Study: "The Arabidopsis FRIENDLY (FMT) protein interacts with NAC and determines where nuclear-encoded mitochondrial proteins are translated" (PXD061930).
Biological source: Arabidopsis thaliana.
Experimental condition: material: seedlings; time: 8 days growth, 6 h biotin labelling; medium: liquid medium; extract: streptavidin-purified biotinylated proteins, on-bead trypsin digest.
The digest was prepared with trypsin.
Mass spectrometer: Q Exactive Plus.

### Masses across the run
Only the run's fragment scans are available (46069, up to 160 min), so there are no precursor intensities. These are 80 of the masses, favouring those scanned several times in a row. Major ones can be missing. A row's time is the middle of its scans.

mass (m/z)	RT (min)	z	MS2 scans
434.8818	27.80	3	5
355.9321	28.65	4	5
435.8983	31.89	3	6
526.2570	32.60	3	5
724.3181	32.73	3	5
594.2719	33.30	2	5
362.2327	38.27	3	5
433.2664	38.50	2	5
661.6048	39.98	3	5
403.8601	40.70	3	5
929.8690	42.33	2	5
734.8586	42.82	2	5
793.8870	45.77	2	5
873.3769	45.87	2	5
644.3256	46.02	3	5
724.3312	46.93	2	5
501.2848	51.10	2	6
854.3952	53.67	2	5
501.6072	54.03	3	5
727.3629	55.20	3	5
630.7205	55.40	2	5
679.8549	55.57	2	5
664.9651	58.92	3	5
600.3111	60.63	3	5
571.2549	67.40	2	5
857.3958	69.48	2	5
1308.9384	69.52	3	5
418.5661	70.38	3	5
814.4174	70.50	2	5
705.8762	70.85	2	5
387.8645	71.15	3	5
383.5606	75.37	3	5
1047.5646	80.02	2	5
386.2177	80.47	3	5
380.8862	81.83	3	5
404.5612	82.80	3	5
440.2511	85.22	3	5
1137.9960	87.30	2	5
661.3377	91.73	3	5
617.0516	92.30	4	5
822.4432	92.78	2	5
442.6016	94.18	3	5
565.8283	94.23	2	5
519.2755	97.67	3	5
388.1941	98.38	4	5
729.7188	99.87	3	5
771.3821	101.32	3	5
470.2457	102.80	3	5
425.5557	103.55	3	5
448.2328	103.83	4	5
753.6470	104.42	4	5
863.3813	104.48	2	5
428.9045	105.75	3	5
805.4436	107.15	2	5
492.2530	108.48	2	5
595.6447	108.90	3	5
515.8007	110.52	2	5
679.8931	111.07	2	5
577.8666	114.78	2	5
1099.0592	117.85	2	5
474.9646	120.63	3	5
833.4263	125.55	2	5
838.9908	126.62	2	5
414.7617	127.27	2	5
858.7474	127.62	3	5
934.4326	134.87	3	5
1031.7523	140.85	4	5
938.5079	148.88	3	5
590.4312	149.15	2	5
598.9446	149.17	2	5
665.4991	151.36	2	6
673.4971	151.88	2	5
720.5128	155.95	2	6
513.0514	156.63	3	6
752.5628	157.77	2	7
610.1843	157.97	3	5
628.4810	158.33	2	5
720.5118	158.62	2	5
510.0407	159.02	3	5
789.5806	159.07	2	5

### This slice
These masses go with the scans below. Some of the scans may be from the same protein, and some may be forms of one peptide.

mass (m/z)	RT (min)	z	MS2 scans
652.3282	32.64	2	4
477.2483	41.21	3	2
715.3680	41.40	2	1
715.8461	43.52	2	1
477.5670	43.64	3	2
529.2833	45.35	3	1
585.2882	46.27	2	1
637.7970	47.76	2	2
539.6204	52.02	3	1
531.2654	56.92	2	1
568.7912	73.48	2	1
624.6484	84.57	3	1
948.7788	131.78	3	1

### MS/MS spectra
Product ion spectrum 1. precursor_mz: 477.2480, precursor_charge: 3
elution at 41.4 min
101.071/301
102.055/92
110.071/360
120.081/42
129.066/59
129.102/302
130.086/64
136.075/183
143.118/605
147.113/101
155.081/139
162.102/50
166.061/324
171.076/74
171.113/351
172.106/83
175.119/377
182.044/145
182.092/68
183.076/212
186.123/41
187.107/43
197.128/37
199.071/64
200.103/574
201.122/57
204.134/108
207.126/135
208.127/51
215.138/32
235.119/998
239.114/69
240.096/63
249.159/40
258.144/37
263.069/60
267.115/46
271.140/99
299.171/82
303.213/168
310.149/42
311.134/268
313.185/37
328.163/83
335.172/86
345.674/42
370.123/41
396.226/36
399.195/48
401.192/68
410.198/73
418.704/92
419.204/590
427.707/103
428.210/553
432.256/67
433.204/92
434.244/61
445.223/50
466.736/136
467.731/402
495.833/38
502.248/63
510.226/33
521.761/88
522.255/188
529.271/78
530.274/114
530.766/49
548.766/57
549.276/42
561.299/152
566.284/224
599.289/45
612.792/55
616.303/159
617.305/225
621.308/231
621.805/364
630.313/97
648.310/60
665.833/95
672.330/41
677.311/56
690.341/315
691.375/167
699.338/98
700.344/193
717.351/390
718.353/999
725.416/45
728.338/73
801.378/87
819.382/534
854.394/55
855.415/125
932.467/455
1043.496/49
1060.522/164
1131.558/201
Putative peptide: VAQAQIEEEEKR (0.99)
From: Protein DA1-related 1 (DAR1, Q8W4F0)
Fragment annotation: y1+ +R (175.119); y2+ +K (303.213); y3+ +E (432.256); y4+ +E (561.299); y5+ +E (690.341); y5++ (345.674); y6+ +E (819.382); y6++ (410.198); y7+ +I (932.467); y7++ (466.736); y8+ +Q (1060.522); y8++ (530.766); y9+ +A (1131.558); y9++ (566.284); y10++ +Q (630.313); y11++ +A (665.833); b2+ +VA (171.113); b3+ +Q (299.171); y5-H2O+ (672.330); y6-H2O+ (801.378); y6-H2O++ (401.192); y8-NH3+ (1043.496); y8-H2O++ (521.761); y8-NH3++ (522.255); y10-H2O++ (621.308); y10-NH3++ (621.805); a2+ (143.118); internal-AQA (271.140); internal-AQI (313.185); internal-QAQ (328.163); internal-AQAQ (399.195); immonium Q (101.071); immonium E (102.055)

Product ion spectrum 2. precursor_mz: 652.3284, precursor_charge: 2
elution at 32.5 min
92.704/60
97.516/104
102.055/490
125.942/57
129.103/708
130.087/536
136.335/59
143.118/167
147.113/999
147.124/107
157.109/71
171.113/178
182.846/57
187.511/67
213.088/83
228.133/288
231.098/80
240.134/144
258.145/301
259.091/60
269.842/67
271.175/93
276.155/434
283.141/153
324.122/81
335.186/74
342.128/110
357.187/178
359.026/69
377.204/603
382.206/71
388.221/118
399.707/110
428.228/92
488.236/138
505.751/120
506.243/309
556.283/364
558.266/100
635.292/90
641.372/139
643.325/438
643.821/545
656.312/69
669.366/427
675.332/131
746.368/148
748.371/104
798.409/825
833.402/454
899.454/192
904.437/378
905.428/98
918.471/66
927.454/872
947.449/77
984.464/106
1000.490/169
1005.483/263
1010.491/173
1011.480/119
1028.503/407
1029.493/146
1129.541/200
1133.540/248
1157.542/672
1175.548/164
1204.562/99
Putative peptide: RAEAQLEETEK (0.99)
From: Protein DA1-related 1 (DAR1, Q8W4F0)
Fragment annotation: y1+ +K (147.113); y2+ +E (276.155); y3+ +T (377.204); y4+ +E (506.243); y5+ +E (635.292); y6+ +L (748.371); b3+ +RAE (357.187); b4+ +A (428.228); b5+ +Q (556.283); b6+ +L (669.366); b6++ (335.186); b7+ +E (798.409); b7++ (399.707); b8+ +E (927.454); b9+ +T (1028.503); b10+ +E (1157.542); y1-H2O+ (129.103); y1-NH3+ (130.087); y2-H2O+ (258.145); y4-H2O+ (488.236); y10-H2O+ (1129.541); b9-H2O+ (1010.491); b9-NH3+ (1011.480); b9-H2O++ (505.751); a6+ (641.372); a8+ (899.454); parent-H2O++ (643.325); parent-NH3++ (643.821); internal-ET-H2O (213.088); internal-ET (231.098); internal-EE (259.091); immonium E (102.055)
Looks chimeric with: VAGATASASAESGPK, 2+, precursor 652.33. Ions: b2+ (171.113); b3+ (228.133); y4+ (388.221); y7+ (675.332); y8+ (746.368); y9+ (833.402); y10+ (904.437); y11+ (1005.483); y13+ (1133.540)

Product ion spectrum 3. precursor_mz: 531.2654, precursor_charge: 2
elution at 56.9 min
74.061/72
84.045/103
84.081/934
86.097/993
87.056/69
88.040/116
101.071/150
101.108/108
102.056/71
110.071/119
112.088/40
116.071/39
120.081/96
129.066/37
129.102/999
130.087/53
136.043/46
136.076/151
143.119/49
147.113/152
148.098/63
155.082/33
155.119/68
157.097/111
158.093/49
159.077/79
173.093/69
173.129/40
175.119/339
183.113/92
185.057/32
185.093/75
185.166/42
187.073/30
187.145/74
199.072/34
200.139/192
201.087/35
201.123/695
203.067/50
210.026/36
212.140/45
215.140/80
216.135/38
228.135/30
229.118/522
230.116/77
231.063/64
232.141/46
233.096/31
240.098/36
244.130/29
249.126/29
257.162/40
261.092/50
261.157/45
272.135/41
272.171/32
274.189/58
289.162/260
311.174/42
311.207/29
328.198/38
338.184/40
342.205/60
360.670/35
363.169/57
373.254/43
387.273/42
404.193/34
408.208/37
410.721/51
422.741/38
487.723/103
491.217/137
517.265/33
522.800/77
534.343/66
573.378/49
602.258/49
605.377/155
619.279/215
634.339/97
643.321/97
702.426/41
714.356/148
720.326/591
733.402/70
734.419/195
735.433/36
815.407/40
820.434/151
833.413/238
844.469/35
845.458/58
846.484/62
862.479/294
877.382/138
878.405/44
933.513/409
Putative peptide: DLLTQSDNR (0.99)
From: ADP-ribosylation factor GTPase-activating protein AGD12 (AGD12, Q9FVJ3)
Fragment annotation: y1+ +R (175.119); y2+ +N (289.162); y3+ +D (404.193); y4+ +S (491.217); y5+ +Q (619.279); y6+ +T (720.326); y6++ (360.670); y7+ +L (833.413); b2+ +DL (229.118); b3+ +L (342.205); y1-NH3+ (158.093); y2-NH3+ (272.135); y5-NH3+ (602.258); y7-H2O+ (815.407); y7-H2O++ (408.208); a1+ (88.040); a2+ (201.123); immonium T (74.061); immonium Q-NH3 (84.045); immonium L/I (86.097); immonium N (87.056); immonium Q (101.071); immonium R-NH3 (112.088)
Looks chimeric with: KAQEAFLVR, 2+, precursor 531.31. Ions: b2+ (200.139); y2+ (274.189); b3+ (328.198); y3+ (387.273); y4+ (534.343); y5+ (605.377); y6+ (734.419); y7+ (862.479); y8+ (933.513)

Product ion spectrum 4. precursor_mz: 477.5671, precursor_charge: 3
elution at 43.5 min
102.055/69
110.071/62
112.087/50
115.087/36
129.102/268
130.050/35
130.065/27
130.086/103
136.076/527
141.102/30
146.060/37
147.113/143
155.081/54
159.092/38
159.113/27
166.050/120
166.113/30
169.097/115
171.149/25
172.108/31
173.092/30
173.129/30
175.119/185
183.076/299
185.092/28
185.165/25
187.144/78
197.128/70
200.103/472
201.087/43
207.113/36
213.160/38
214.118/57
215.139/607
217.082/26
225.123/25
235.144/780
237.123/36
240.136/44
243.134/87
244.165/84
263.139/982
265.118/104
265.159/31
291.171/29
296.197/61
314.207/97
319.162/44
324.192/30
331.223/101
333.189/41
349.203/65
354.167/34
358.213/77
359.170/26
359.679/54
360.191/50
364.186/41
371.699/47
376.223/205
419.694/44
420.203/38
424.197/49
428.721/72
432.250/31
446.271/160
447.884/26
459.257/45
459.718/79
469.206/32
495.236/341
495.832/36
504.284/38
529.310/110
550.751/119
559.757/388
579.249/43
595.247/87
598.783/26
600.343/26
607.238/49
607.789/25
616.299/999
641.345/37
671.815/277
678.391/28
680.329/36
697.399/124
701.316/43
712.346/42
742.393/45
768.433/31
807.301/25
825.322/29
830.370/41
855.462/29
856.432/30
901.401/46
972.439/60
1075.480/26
Putative peptide: AQLEAAEEEERR (0.99)
From: Protein DA1-related 1 (DAR1, Q8W4F0)
Fragment annotation: y1+ +R (175.119); y2+ +R (331.223); y2++ (166.113); y5++ +EEE (359.679); y6++ +E (424.197); y7++ +A (459.718); y8++ +A (495.236); y9++ +E (559.757); y10++ +L (616.299); y11++ +Q (680.329); b2+ +AQ (200.103); y5-NH3+ (701.316); y6-NH3+ (830.370); y7-NH3+ (901.401); y8-NH3+ (972.439); y9-H2O++ (550.751); y10-NH3++ (607.789); y11-NH3++ (671.815); b2-NH3+ (183.076); a2+ (172.108); immonium E (102.055); immonium R-NH3 (112.087)

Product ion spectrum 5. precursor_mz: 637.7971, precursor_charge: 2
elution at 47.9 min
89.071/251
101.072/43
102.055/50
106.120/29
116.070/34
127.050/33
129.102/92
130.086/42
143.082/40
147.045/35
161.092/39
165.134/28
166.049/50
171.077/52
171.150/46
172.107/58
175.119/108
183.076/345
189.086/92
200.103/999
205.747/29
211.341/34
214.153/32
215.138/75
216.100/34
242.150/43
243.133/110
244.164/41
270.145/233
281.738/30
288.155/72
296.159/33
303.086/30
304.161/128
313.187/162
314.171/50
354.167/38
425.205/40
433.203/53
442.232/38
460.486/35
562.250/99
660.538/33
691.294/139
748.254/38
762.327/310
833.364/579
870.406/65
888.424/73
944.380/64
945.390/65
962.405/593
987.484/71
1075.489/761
Putative peptide: AQLEAAEEEER (0.99)
From: Protein DA1-related 1 (DAR1, Q8W4F0)
Fragment annotation: y1+ +R (175.119); y2+ +E (304.161); y3+ +E (433.203); y4+ +E (562.250); y5+ +E (691.294); y6+ +A (762.327); y7+ +A (833.364); y8+ +E (962.405); y9+ +L (1075.489); b2+ +AQ (200.103); b3+ +L (313.187); b4+ +E (442.232); b2-NH3+ (183.076); b3-NH3+ (296.159); b4-NH3+ (425.205); a2+ (172.107); internal-AA (143.082); internal-QL-CO (214.153); internal-LE-CO (215.138); internal-QL (242.150); internal-LE (243.133); internal-LEA (314.171); immonium Q (101.072); immonium E (102.055)

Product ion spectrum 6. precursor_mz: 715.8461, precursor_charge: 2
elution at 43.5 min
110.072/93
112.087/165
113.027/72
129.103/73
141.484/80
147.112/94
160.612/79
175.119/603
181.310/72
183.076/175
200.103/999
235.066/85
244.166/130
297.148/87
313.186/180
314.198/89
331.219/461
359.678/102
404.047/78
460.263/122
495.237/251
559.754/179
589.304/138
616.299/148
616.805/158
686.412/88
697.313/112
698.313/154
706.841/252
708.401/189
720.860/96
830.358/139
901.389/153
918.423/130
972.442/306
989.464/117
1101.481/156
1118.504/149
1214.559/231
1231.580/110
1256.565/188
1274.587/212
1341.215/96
The same neutral mass as scan 4, in a different charge state and at about the same time. Recurring here: that scan's b2+, y1+, y2+, y8++, y9++ and y10++.
Putative peptide: AQLEAAEEEERR (0.99)
From: Protein DA1-related 1 (DAR1, Q8W4F0)
Fragment annotation: y1+ +R (175.119); y2+ +R (331.219); y3+ +E (460.263); y4+ +E (589.304); y7+ +AEE (918.423); y8+ +A (989.464); y8++ (495.237); y9+ +E (1118.504); y9++ (559.754); y10+ +L (1231.580); y10++ (616.299); b2+ +AQ (200.103); b3+ +L (313.186); b11+ (1256.565); y2-NH3+ (314.198); y6-NH3+ (830.358); y7-NH3+ (901.389); y8-NH3+ (972.442); y9-NH3+ (1101.481); y10-NH3+ (1214.559); b2-NH3+ (183.076); parent-H2O++ (706.841); immonium R-NH3 (112.087); y10++ isotope (616.805)

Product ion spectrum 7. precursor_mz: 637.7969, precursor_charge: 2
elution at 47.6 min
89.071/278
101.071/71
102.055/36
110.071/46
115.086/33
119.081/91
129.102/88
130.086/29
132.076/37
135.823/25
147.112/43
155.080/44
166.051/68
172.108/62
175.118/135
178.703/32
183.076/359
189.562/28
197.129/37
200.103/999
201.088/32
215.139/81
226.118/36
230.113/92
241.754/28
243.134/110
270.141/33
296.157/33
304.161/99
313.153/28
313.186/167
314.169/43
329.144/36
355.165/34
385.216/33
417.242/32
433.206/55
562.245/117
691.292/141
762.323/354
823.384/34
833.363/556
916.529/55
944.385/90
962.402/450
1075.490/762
The same precursor as scan 5 and at about the same time. The peaks in common include that scan's y2+, y3+, y4+, y5+, y6+, y7+, y8+ and y9+.
Putative peptide: AQLEAAEEEER (0.99)
From: Protein DA1-related 1 (DAR1, Q8W4F0)
Fragment annotation: y1+ +R (175.118); y2+ +E (304.161); y3+ +E (433.206); y4+ +E (562.245); y5+ +E (691.292); y6+ +A (762.323); y7+ +A (833.363); y8+ +E (962.402); y9+ +L (1075.490); b2+ +AQ (200.103); b3+ +L (313.186); y8-H2O+ (944.385); b2-NH3+ (183.076); b3-NH3+ (296.157); a2+ (172.108); internal-EA (201.088); internal-LE-CO (215.139); internal-LE (243.134); internal-LEA (314.169); immonium Q (101.071); immonium E (102.055)

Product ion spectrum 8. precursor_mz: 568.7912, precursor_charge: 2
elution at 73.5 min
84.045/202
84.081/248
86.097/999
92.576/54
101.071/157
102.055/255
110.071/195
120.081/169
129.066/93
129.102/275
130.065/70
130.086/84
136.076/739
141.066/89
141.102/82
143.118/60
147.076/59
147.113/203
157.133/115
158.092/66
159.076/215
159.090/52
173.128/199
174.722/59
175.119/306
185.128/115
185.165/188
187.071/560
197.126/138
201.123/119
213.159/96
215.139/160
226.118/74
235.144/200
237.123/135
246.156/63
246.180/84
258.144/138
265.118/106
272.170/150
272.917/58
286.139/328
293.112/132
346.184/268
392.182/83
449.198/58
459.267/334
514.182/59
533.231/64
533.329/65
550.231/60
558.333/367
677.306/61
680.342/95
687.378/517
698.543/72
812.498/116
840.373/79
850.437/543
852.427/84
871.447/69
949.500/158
Putative peptide: GEVYEVIGNR at M+1 (0.99)
From: AAA+ ATPase domain-containing protein (AXX17_At1g44380, A0A178W6M4)
Fragment annotation: y1+ +R (175.119); y3+ +GN (346.184); y4+ +I (459.267); y5+ +V (558.333); y6+ +E (687.378); y7+ +Y (850.437); y8+ +V (949.500); b2+ +GE (187.071); b3+ +V (286.139); b4+ +Y (449.198); b6+ +EV (677.306); y1-NH3+ (158.092); a2+ (159.076); a3+ (258.144); internal-VI-CO (185.165); internal-VI (213.159); internal-YE-CO (265.118); internal-YE (293.112); internal-EVY (392.182); immonium E-H2O (84.045); immonium L/I (86.097); immonium E (102.055); immonium Y (136.076)

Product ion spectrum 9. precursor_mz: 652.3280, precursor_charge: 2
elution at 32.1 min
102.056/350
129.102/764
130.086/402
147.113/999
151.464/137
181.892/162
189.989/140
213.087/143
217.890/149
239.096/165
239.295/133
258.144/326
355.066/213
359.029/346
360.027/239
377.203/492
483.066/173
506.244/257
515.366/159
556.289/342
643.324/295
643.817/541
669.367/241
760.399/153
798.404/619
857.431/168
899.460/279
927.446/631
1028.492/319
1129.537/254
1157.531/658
Same precursor as scan 2 and at about the same time. Shared peaks include that scan's b6+, b7+, b8+, b9+, b10+, y1+, y3+ and y4+.
Putative peptide: RAEAQLEETEK (0.99)
From: Protein DA1-related 1 (DAR1, Q8W4F0)
Fragment annotation: y1+ +K (147.113); y3+ +TE (377.203); y4+ +E (506.244); b5+ (556.289); b6+ +L (669.367); b7+ +E (798.404); b8+ +E (927.446); b9+ +T (1028.492); b10+ +E (1157.531); y1-H2O+ (129.102); y1-NH3+ (130.086); y2-H2O+ (258.144); y10-H2O+ (1129.537); a8+ (899.460); parent-H2O++ (643.324); parent-NH3++ (643.817); immonium E (102.056)

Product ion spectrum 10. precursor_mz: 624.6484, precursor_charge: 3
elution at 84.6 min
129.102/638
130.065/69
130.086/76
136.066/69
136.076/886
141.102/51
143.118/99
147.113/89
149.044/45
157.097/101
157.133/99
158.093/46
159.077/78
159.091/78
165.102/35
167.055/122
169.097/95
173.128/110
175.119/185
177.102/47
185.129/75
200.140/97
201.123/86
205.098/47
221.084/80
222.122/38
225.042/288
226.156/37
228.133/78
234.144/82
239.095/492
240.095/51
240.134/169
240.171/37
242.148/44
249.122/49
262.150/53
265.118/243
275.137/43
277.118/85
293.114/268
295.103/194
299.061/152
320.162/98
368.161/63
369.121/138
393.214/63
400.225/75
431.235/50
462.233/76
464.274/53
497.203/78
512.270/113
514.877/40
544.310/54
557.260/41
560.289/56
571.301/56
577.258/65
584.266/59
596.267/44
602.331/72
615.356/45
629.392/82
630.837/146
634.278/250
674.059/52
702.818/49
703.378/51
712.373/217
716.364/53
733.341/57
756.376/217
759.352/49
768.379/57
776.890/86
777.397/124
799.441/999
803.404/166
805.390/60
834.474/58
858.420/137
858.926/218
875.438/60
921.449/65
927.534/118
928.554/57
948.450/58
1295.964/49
Putative peptide: GVYEYGFEKPSAIQQR (0.99)
From: Eukaryotic initiation factor 4A-III homolog (EIF4A3, Q94A52)
Fragment annotation: y1+ +R (175.119); y3+ +QQ (431.235); y5+ +AI (615.356); y7+ +PS (799.441); y7++ (400.225); y8+ +K (927.534); y8++ (464.274); y10++ +FE (602.331); y11++ +G (630.837); y12++ +Y (712.373); y13++ +E (776.890); y14++ +Y (858.420); b2+ +GV (157.097); b3+ +Y (320.162); y1-NH3+ (158.093); y13-NH3++ (768.379); b10-NH3++ (577.258); a2+ (129.102); internal-YGF (368.161); internal-GFEK (462.233); internal-EYGF (497.203); immonium Y (136.076); y13++ isotope (777.397); y14++ isotope (858.926)

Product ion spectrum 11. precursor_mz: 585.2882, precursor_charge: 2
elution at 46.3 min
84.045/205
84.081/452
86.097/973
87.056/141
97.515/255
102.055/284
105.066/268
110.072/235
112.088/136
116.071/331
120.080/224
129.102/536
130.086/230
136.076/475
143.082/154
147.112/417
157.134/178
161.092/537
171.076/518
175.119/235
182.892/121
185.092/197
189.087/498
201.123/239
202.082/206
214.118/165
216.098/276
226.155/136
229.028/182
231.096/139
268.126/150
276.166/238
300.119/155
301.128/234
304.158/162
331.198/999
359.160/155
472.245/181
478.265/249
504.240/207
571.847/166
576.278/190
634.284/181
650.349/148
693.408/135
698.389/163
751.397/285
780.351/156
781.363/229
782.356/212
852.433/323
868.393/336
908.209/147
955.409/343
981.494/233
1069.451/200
Putative peptide: STETTTAFPSK (0.99)
From: Nuclear pore complex protein NUP50B (NUP50B, Q9LW88)
Fragment annotation: y1+ +K (147.112); y3+ +PS (331.198); y4+ +F (478.265); y6+ +TA (650.349); y7+ +T (751.397); y9+ +ET (981.494); b2+ +ST (189.087); y1-H2O+ (129.102); y1-NH3+ (130.086); b2-H2O+ (171.076); b3-H2O+ (300.119); a2+ (161.092); parent-H2O++ (576.278); immonium E-H2O (84.045); immonium K-NH3 (84.081); immonium E (102.055); immonium F (120.080)

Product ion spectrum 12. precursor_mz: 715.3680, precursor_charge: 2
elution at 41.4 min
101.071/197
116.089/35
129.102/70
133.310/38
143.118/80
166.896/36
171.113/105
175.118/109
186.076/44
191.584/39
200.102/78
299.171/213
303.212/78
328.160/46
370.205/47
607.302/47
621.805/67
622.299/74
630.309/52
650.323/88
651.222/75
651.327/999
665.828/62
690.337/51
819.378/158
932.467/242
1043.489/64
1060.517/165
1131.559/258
The same neutral mass as scan 1, in a different charge state and at about the same time. The peaks in common include that scan's y2+, y5+, y6+, y7+, y8+, y9+, y10++ and y11++.
Putative peptide: VAQAQIEEEEKR (0.99)
From: Protein DA1-related 1 (DAR1, Q8W4F0)
Fragment annotation: y1+ +R (175.118); y2+ +K (303.212); y5+ +EEE (690.337); y6+ +E (819.378); y7+ +I (932.467); y8+ +Q (1060.517); y9+ +A (1131.559); y10++ +Q (630.309); y11++ +A (665.828); b2+ +VA (171.113); b3+ +Q (299.171); b4+ +A (370.205); y8-NH3+ (1043.489); y10-NH3++ (621.805); a2+ (143.118); internal-AQ (200.102); internal-QAQ (328.160); immonium Q (101.071)

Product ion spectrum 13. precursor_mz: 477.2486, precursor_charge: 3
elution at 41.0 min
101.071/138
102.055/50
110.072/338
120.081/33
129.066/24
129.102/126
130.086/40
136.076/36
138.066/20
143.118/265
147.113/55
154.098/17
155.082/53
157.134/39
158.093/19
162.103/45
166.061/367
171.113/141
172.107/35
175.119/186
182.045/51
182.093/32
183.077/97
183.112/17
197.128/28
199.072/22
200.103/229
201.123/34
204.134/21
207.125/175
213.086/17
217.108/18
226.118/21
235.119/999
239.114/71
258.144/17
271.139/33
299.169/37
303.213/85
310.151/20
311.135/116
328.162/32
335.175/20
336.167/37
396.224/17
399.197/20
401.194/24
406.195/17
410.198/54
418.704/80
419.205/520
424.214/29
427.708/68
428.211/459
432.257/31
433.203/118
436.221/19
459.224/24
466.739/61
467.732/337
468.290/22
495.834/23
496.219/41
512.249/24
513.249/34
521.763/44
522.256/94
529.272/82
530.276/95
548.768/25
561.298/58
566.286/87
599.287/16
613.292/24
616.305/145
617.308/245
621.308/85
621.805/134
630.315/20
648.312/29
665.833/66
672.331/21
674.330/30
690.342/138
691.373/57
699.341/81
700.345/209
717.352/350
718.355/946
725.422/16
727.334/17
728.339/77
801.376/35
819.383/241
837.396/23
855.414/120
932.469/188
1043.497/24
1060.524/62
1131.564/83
Same precursor as scan 1 and at about the same time. Shared peaks include that scan's y6++, y7+, y7++, y8+, y9+, y9++, y10++ and y11++.
Putative peptide: VAQAQIEEEEKR (0.99)
From: Protein DA1-related 1 (DAR1, Q8W4F0)
Fragment annotation: y1+ +R (175.119); y2+ +K (303.213); y3+ +E (432.257); y4+ +E (561.298); y5+ +E (690.342); y6+ +E (819.383); y6++ (410.198); y7+ +I (932.469); y7++ (466.739); y8+ +Q (1060.524); y9+ +A (1131.564); y9++ (566.286); y10++ +Q (630.315); y11++ +A (665.833); b2+ +VA (171.113); b3+ +Q (299.169); y1-NH3+ (158.093); y5-H2O+ (672.331); y6-H2O+ (801.376); y6-H2O++ (401.194); y8-NH3+ (1043.497); y8-H2O++ (521.763); y8-NH3++ (522.256); y10-H2O++ (621.308); y10-NH3++ (621.805); a2+ (143.118); internal-AQA (271.139); internal-QAQ (328.162); internal-AQAQ (399.197); immonium Q (101.071); immonium E (102.055)

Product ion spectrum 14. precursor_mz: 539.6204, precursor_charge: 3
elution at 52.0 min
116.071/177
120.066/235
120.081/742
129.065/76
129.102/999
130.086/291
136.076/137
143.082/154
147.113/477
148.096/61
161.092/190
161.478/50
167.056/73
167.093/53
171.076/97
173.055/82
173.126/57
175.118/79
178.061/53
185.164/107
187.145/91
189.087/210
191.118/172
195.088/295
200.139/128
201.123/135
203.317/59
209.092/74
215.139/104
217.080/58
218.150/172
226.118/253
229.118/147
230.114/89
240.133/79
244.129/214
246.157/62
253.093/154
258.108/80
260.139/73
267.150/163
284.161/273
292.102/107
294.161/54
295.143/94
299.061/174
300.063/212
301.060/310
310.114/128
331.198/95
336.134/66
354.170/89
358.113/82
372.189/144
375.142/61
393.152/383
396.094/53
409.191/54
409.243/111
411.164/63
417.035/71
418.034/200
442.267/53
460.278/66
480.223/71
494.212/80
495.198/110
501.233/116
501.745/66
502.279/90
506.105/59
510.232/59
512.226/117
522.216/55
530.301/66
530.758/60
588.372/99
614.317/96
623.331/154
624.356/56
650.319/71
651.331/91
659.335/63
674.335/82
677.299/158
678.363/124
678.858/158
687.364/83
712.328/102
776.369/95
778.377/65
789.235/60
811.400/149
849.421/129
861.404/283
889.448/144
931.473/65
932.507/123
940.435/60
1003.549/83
Putative peptide: DKQELADTQKELAK (0.99)
From: Predicted proline-rich protein (At4g28300, Q9M0H8)
Fragment annotation: y1+ +K (147.113); y2+ +A (218.150); y4+ +EL (460.278); y5+ +K (588.372); y7++ +TQ (409.243); y8+ +D (932.507); y9+ +A (1003.549); y9++ (502.279); y11++ +EL (623.331); y12++ +Q (687.364); b2+ +DK (244.129); b3+ +Q (372.189); b4+ +E (501.233); b5+ +L (614.317); y1-H2O+ (129.102); y1-NH3+ (130.086); y2-H2O+ (200.139); y2-NH3+ (201.123); y4-H2O+ (442.267); y12-H2O++ (678.363); y12-NH3++ (678.858); b2-H2O+ (226.118)

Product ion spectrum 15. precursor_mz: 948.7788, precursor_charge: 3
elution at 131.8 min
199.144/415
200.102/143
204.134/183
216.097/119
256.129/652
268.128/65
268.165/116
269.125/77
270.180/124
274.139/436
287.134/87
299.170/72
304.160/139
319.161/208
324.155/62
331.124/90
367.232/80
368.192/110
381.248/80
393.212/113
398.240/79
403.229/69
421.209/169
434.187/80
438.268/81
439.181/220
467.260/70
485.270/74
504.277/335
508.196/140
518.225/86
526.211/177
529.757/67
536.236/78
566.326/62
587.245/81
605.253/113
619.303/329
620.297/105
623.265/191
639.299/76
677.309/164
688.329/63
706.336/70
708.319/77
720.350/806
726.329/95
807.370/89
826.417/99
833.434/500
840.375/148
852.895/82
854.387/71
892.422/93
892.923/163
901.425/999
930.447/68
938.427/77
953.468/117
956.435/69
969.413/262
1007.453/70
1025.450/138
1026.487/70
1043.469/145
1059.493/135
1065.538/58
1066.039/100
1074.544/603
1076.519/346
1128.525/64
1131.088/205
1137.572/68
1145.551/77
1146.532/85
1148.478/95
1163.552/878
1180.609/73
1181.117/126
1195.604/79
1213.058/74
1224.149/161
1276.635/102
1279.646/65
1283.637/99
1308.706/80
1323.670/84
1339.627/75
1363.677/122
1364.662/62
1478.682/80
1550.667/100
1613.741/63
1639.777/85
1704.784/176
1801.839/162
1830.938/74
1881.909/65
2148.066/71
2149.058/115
Putative peptide: SSVFPTSSYSPPEDSLSQDITDTVER (0.90)
From: Predicted proline-rich protein (At4g28300, Q9M0H8)
Fragment annotation: y2+ +ER (304.160); y3+ +V (403.229); y4+ +T (504.277); y6+ +TD (720.350); y7+ +I (833.434); y9+ +QD (1076.519); y10+ +S (1163.552); y11+ +L (1276.635); y12+ +S (1363.677); y13+ +D (1478.682); y15+ +PE (1704.784); y15++ (852.895); y16+ +P (1801.839); y16++ (901.425); b3+ +SSV (274.139); b4+ +F (421.209); b6+ +PT (619.303); b7+ +S (706.336); b9+ +SY (956.435); b10+ +S (1043.469); y2-NH3+ (287.134); y8-H2O+ (930.447); y9-NH3+ (1059.493); y9-H2O++ (529.757); y10-H2O+ (1145.551); y10-NH3+ (1146.532); y16-H2O++ (892.422); b3-H2O+ (256.129); b7-H2O+ (688.329); b9-H2O+ (938.427); b10-H2O+ (1025.450); b15-H2O+ (1550.667); a4+ (393.212); internal-SQ (216.097); internal-PPE (324.155); internal-SQD (331.124); internal-TSSY (439.181); internal-PPEDS (526.211); internal-PTSSY (536.236); internal-PTSSYS (623.265); internal-PPEDSL (639.299); y16-H2O++ isotope (892.923)

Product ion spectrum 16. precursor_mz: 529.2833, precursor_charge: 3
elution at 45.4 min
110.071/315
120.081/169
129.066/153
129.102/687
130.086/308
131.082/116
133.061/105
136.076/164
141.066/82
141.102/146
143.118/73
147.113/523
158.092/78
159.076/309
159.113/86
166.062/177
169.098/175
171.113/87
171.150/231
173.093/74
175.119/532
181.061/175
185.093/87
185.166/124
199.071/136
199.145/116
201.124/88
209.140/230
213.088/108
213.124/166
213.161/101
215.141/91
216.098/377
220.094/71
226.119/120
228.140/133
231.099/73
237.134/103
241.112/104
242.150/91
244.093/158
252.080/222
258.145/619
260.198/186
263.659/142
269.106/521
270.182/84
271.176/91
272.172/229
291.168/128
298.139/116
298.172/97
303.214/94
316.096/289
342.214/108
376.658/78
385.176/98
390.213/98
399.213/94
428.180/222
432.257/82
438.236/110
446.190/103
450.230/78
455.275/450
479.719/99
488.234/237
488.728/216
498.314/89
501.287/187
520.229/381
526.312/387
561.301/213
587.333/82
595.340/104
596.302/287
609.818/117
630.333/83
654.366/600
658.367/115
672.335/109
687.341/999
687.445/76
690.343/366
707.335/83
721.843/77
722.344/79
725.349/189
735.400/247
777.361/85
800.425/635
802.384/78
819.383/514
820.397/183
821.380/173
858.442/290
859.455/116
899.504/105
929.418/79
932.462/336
Against scan 13, the neutral mass is about 156.10 Da heavier. Shared peaks include scan 13's y1+, y2+, y3+, y4+, y5+, y6+ and y7+. Moved by the same mass: that scan's b3+ to 455.275 (b4+ here).
Putative peptide: RVAQAQIEEEEKR (0.99)
From: Protein DA1-related 1 (DAR1, Q8W4F0)
Fragment annotation: y1+ +R (175.119); y2+ +K (303.214); y3+ +E (432.257); y4+ +E (561.301); y5+ +E (690.343); y6+ +E (819.383); y7+ +I (932.462); b4+ (455.275); b4++ (228.140); b5+ +A (526.312); b5++ (263.659); b6+ +Q (654.366); y1-NH3+ (158.092); y5-H2O+ (672.335); a5+ (498.314)

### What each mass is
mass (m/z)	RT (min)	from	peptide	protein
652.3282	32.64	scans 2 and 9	RAEAQLEETEK	DAR1
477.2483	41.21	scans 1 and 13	VAQAQIEEEEKR	DAR1
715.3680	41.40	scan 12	VAQAQIEEEEKR	DAR1
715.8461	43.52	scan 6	AQLEAAEEEERR	DAR1
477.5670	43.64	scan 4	AQLEAAEEEERR	DAR1
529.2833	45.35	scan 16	RVAQAQIEEEEKR	DAR1
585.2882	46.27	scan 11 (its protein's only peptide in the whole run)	STETTTAFPSK	NUP50B (rests on one peptide)
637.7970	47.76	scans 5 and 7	AQLEAAEEEER	DAR1
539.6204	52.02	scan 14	DKQELADTQKELAK	Predicted proline-rich protein (Q9M0H8)
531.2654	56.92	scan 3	DLLTQSDNR	AGD12
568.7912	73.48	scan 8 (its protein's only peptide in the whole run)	GEVYEVIGNR at M+1	AAA+ ATPase domain-containing protein (A0A178W6M4) (rests on one peptide)
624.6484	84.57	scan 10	GVYEYGFEKPSAIQQR	EIF4A3
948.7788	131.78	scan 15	SSVFPTSSYSPPEDSLSQDITDTVER	Predicted proline-rich protein (Q9M0H8)

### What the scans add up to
- Scans 1, 2, 4, 5, 6, 7, 9, 12, 13 and 16: 5 peptides of Protein DA1-related 1 (DAR1, Q8W4F0). These scans cover residues 95-129 of its 553 residues.
- Scans 14 and 15: 2 peptides of Predicted proline-rich protein (At4g28300, Q9M0H8). These scans cover residues 62-87 and 170-183 of its 508 residues.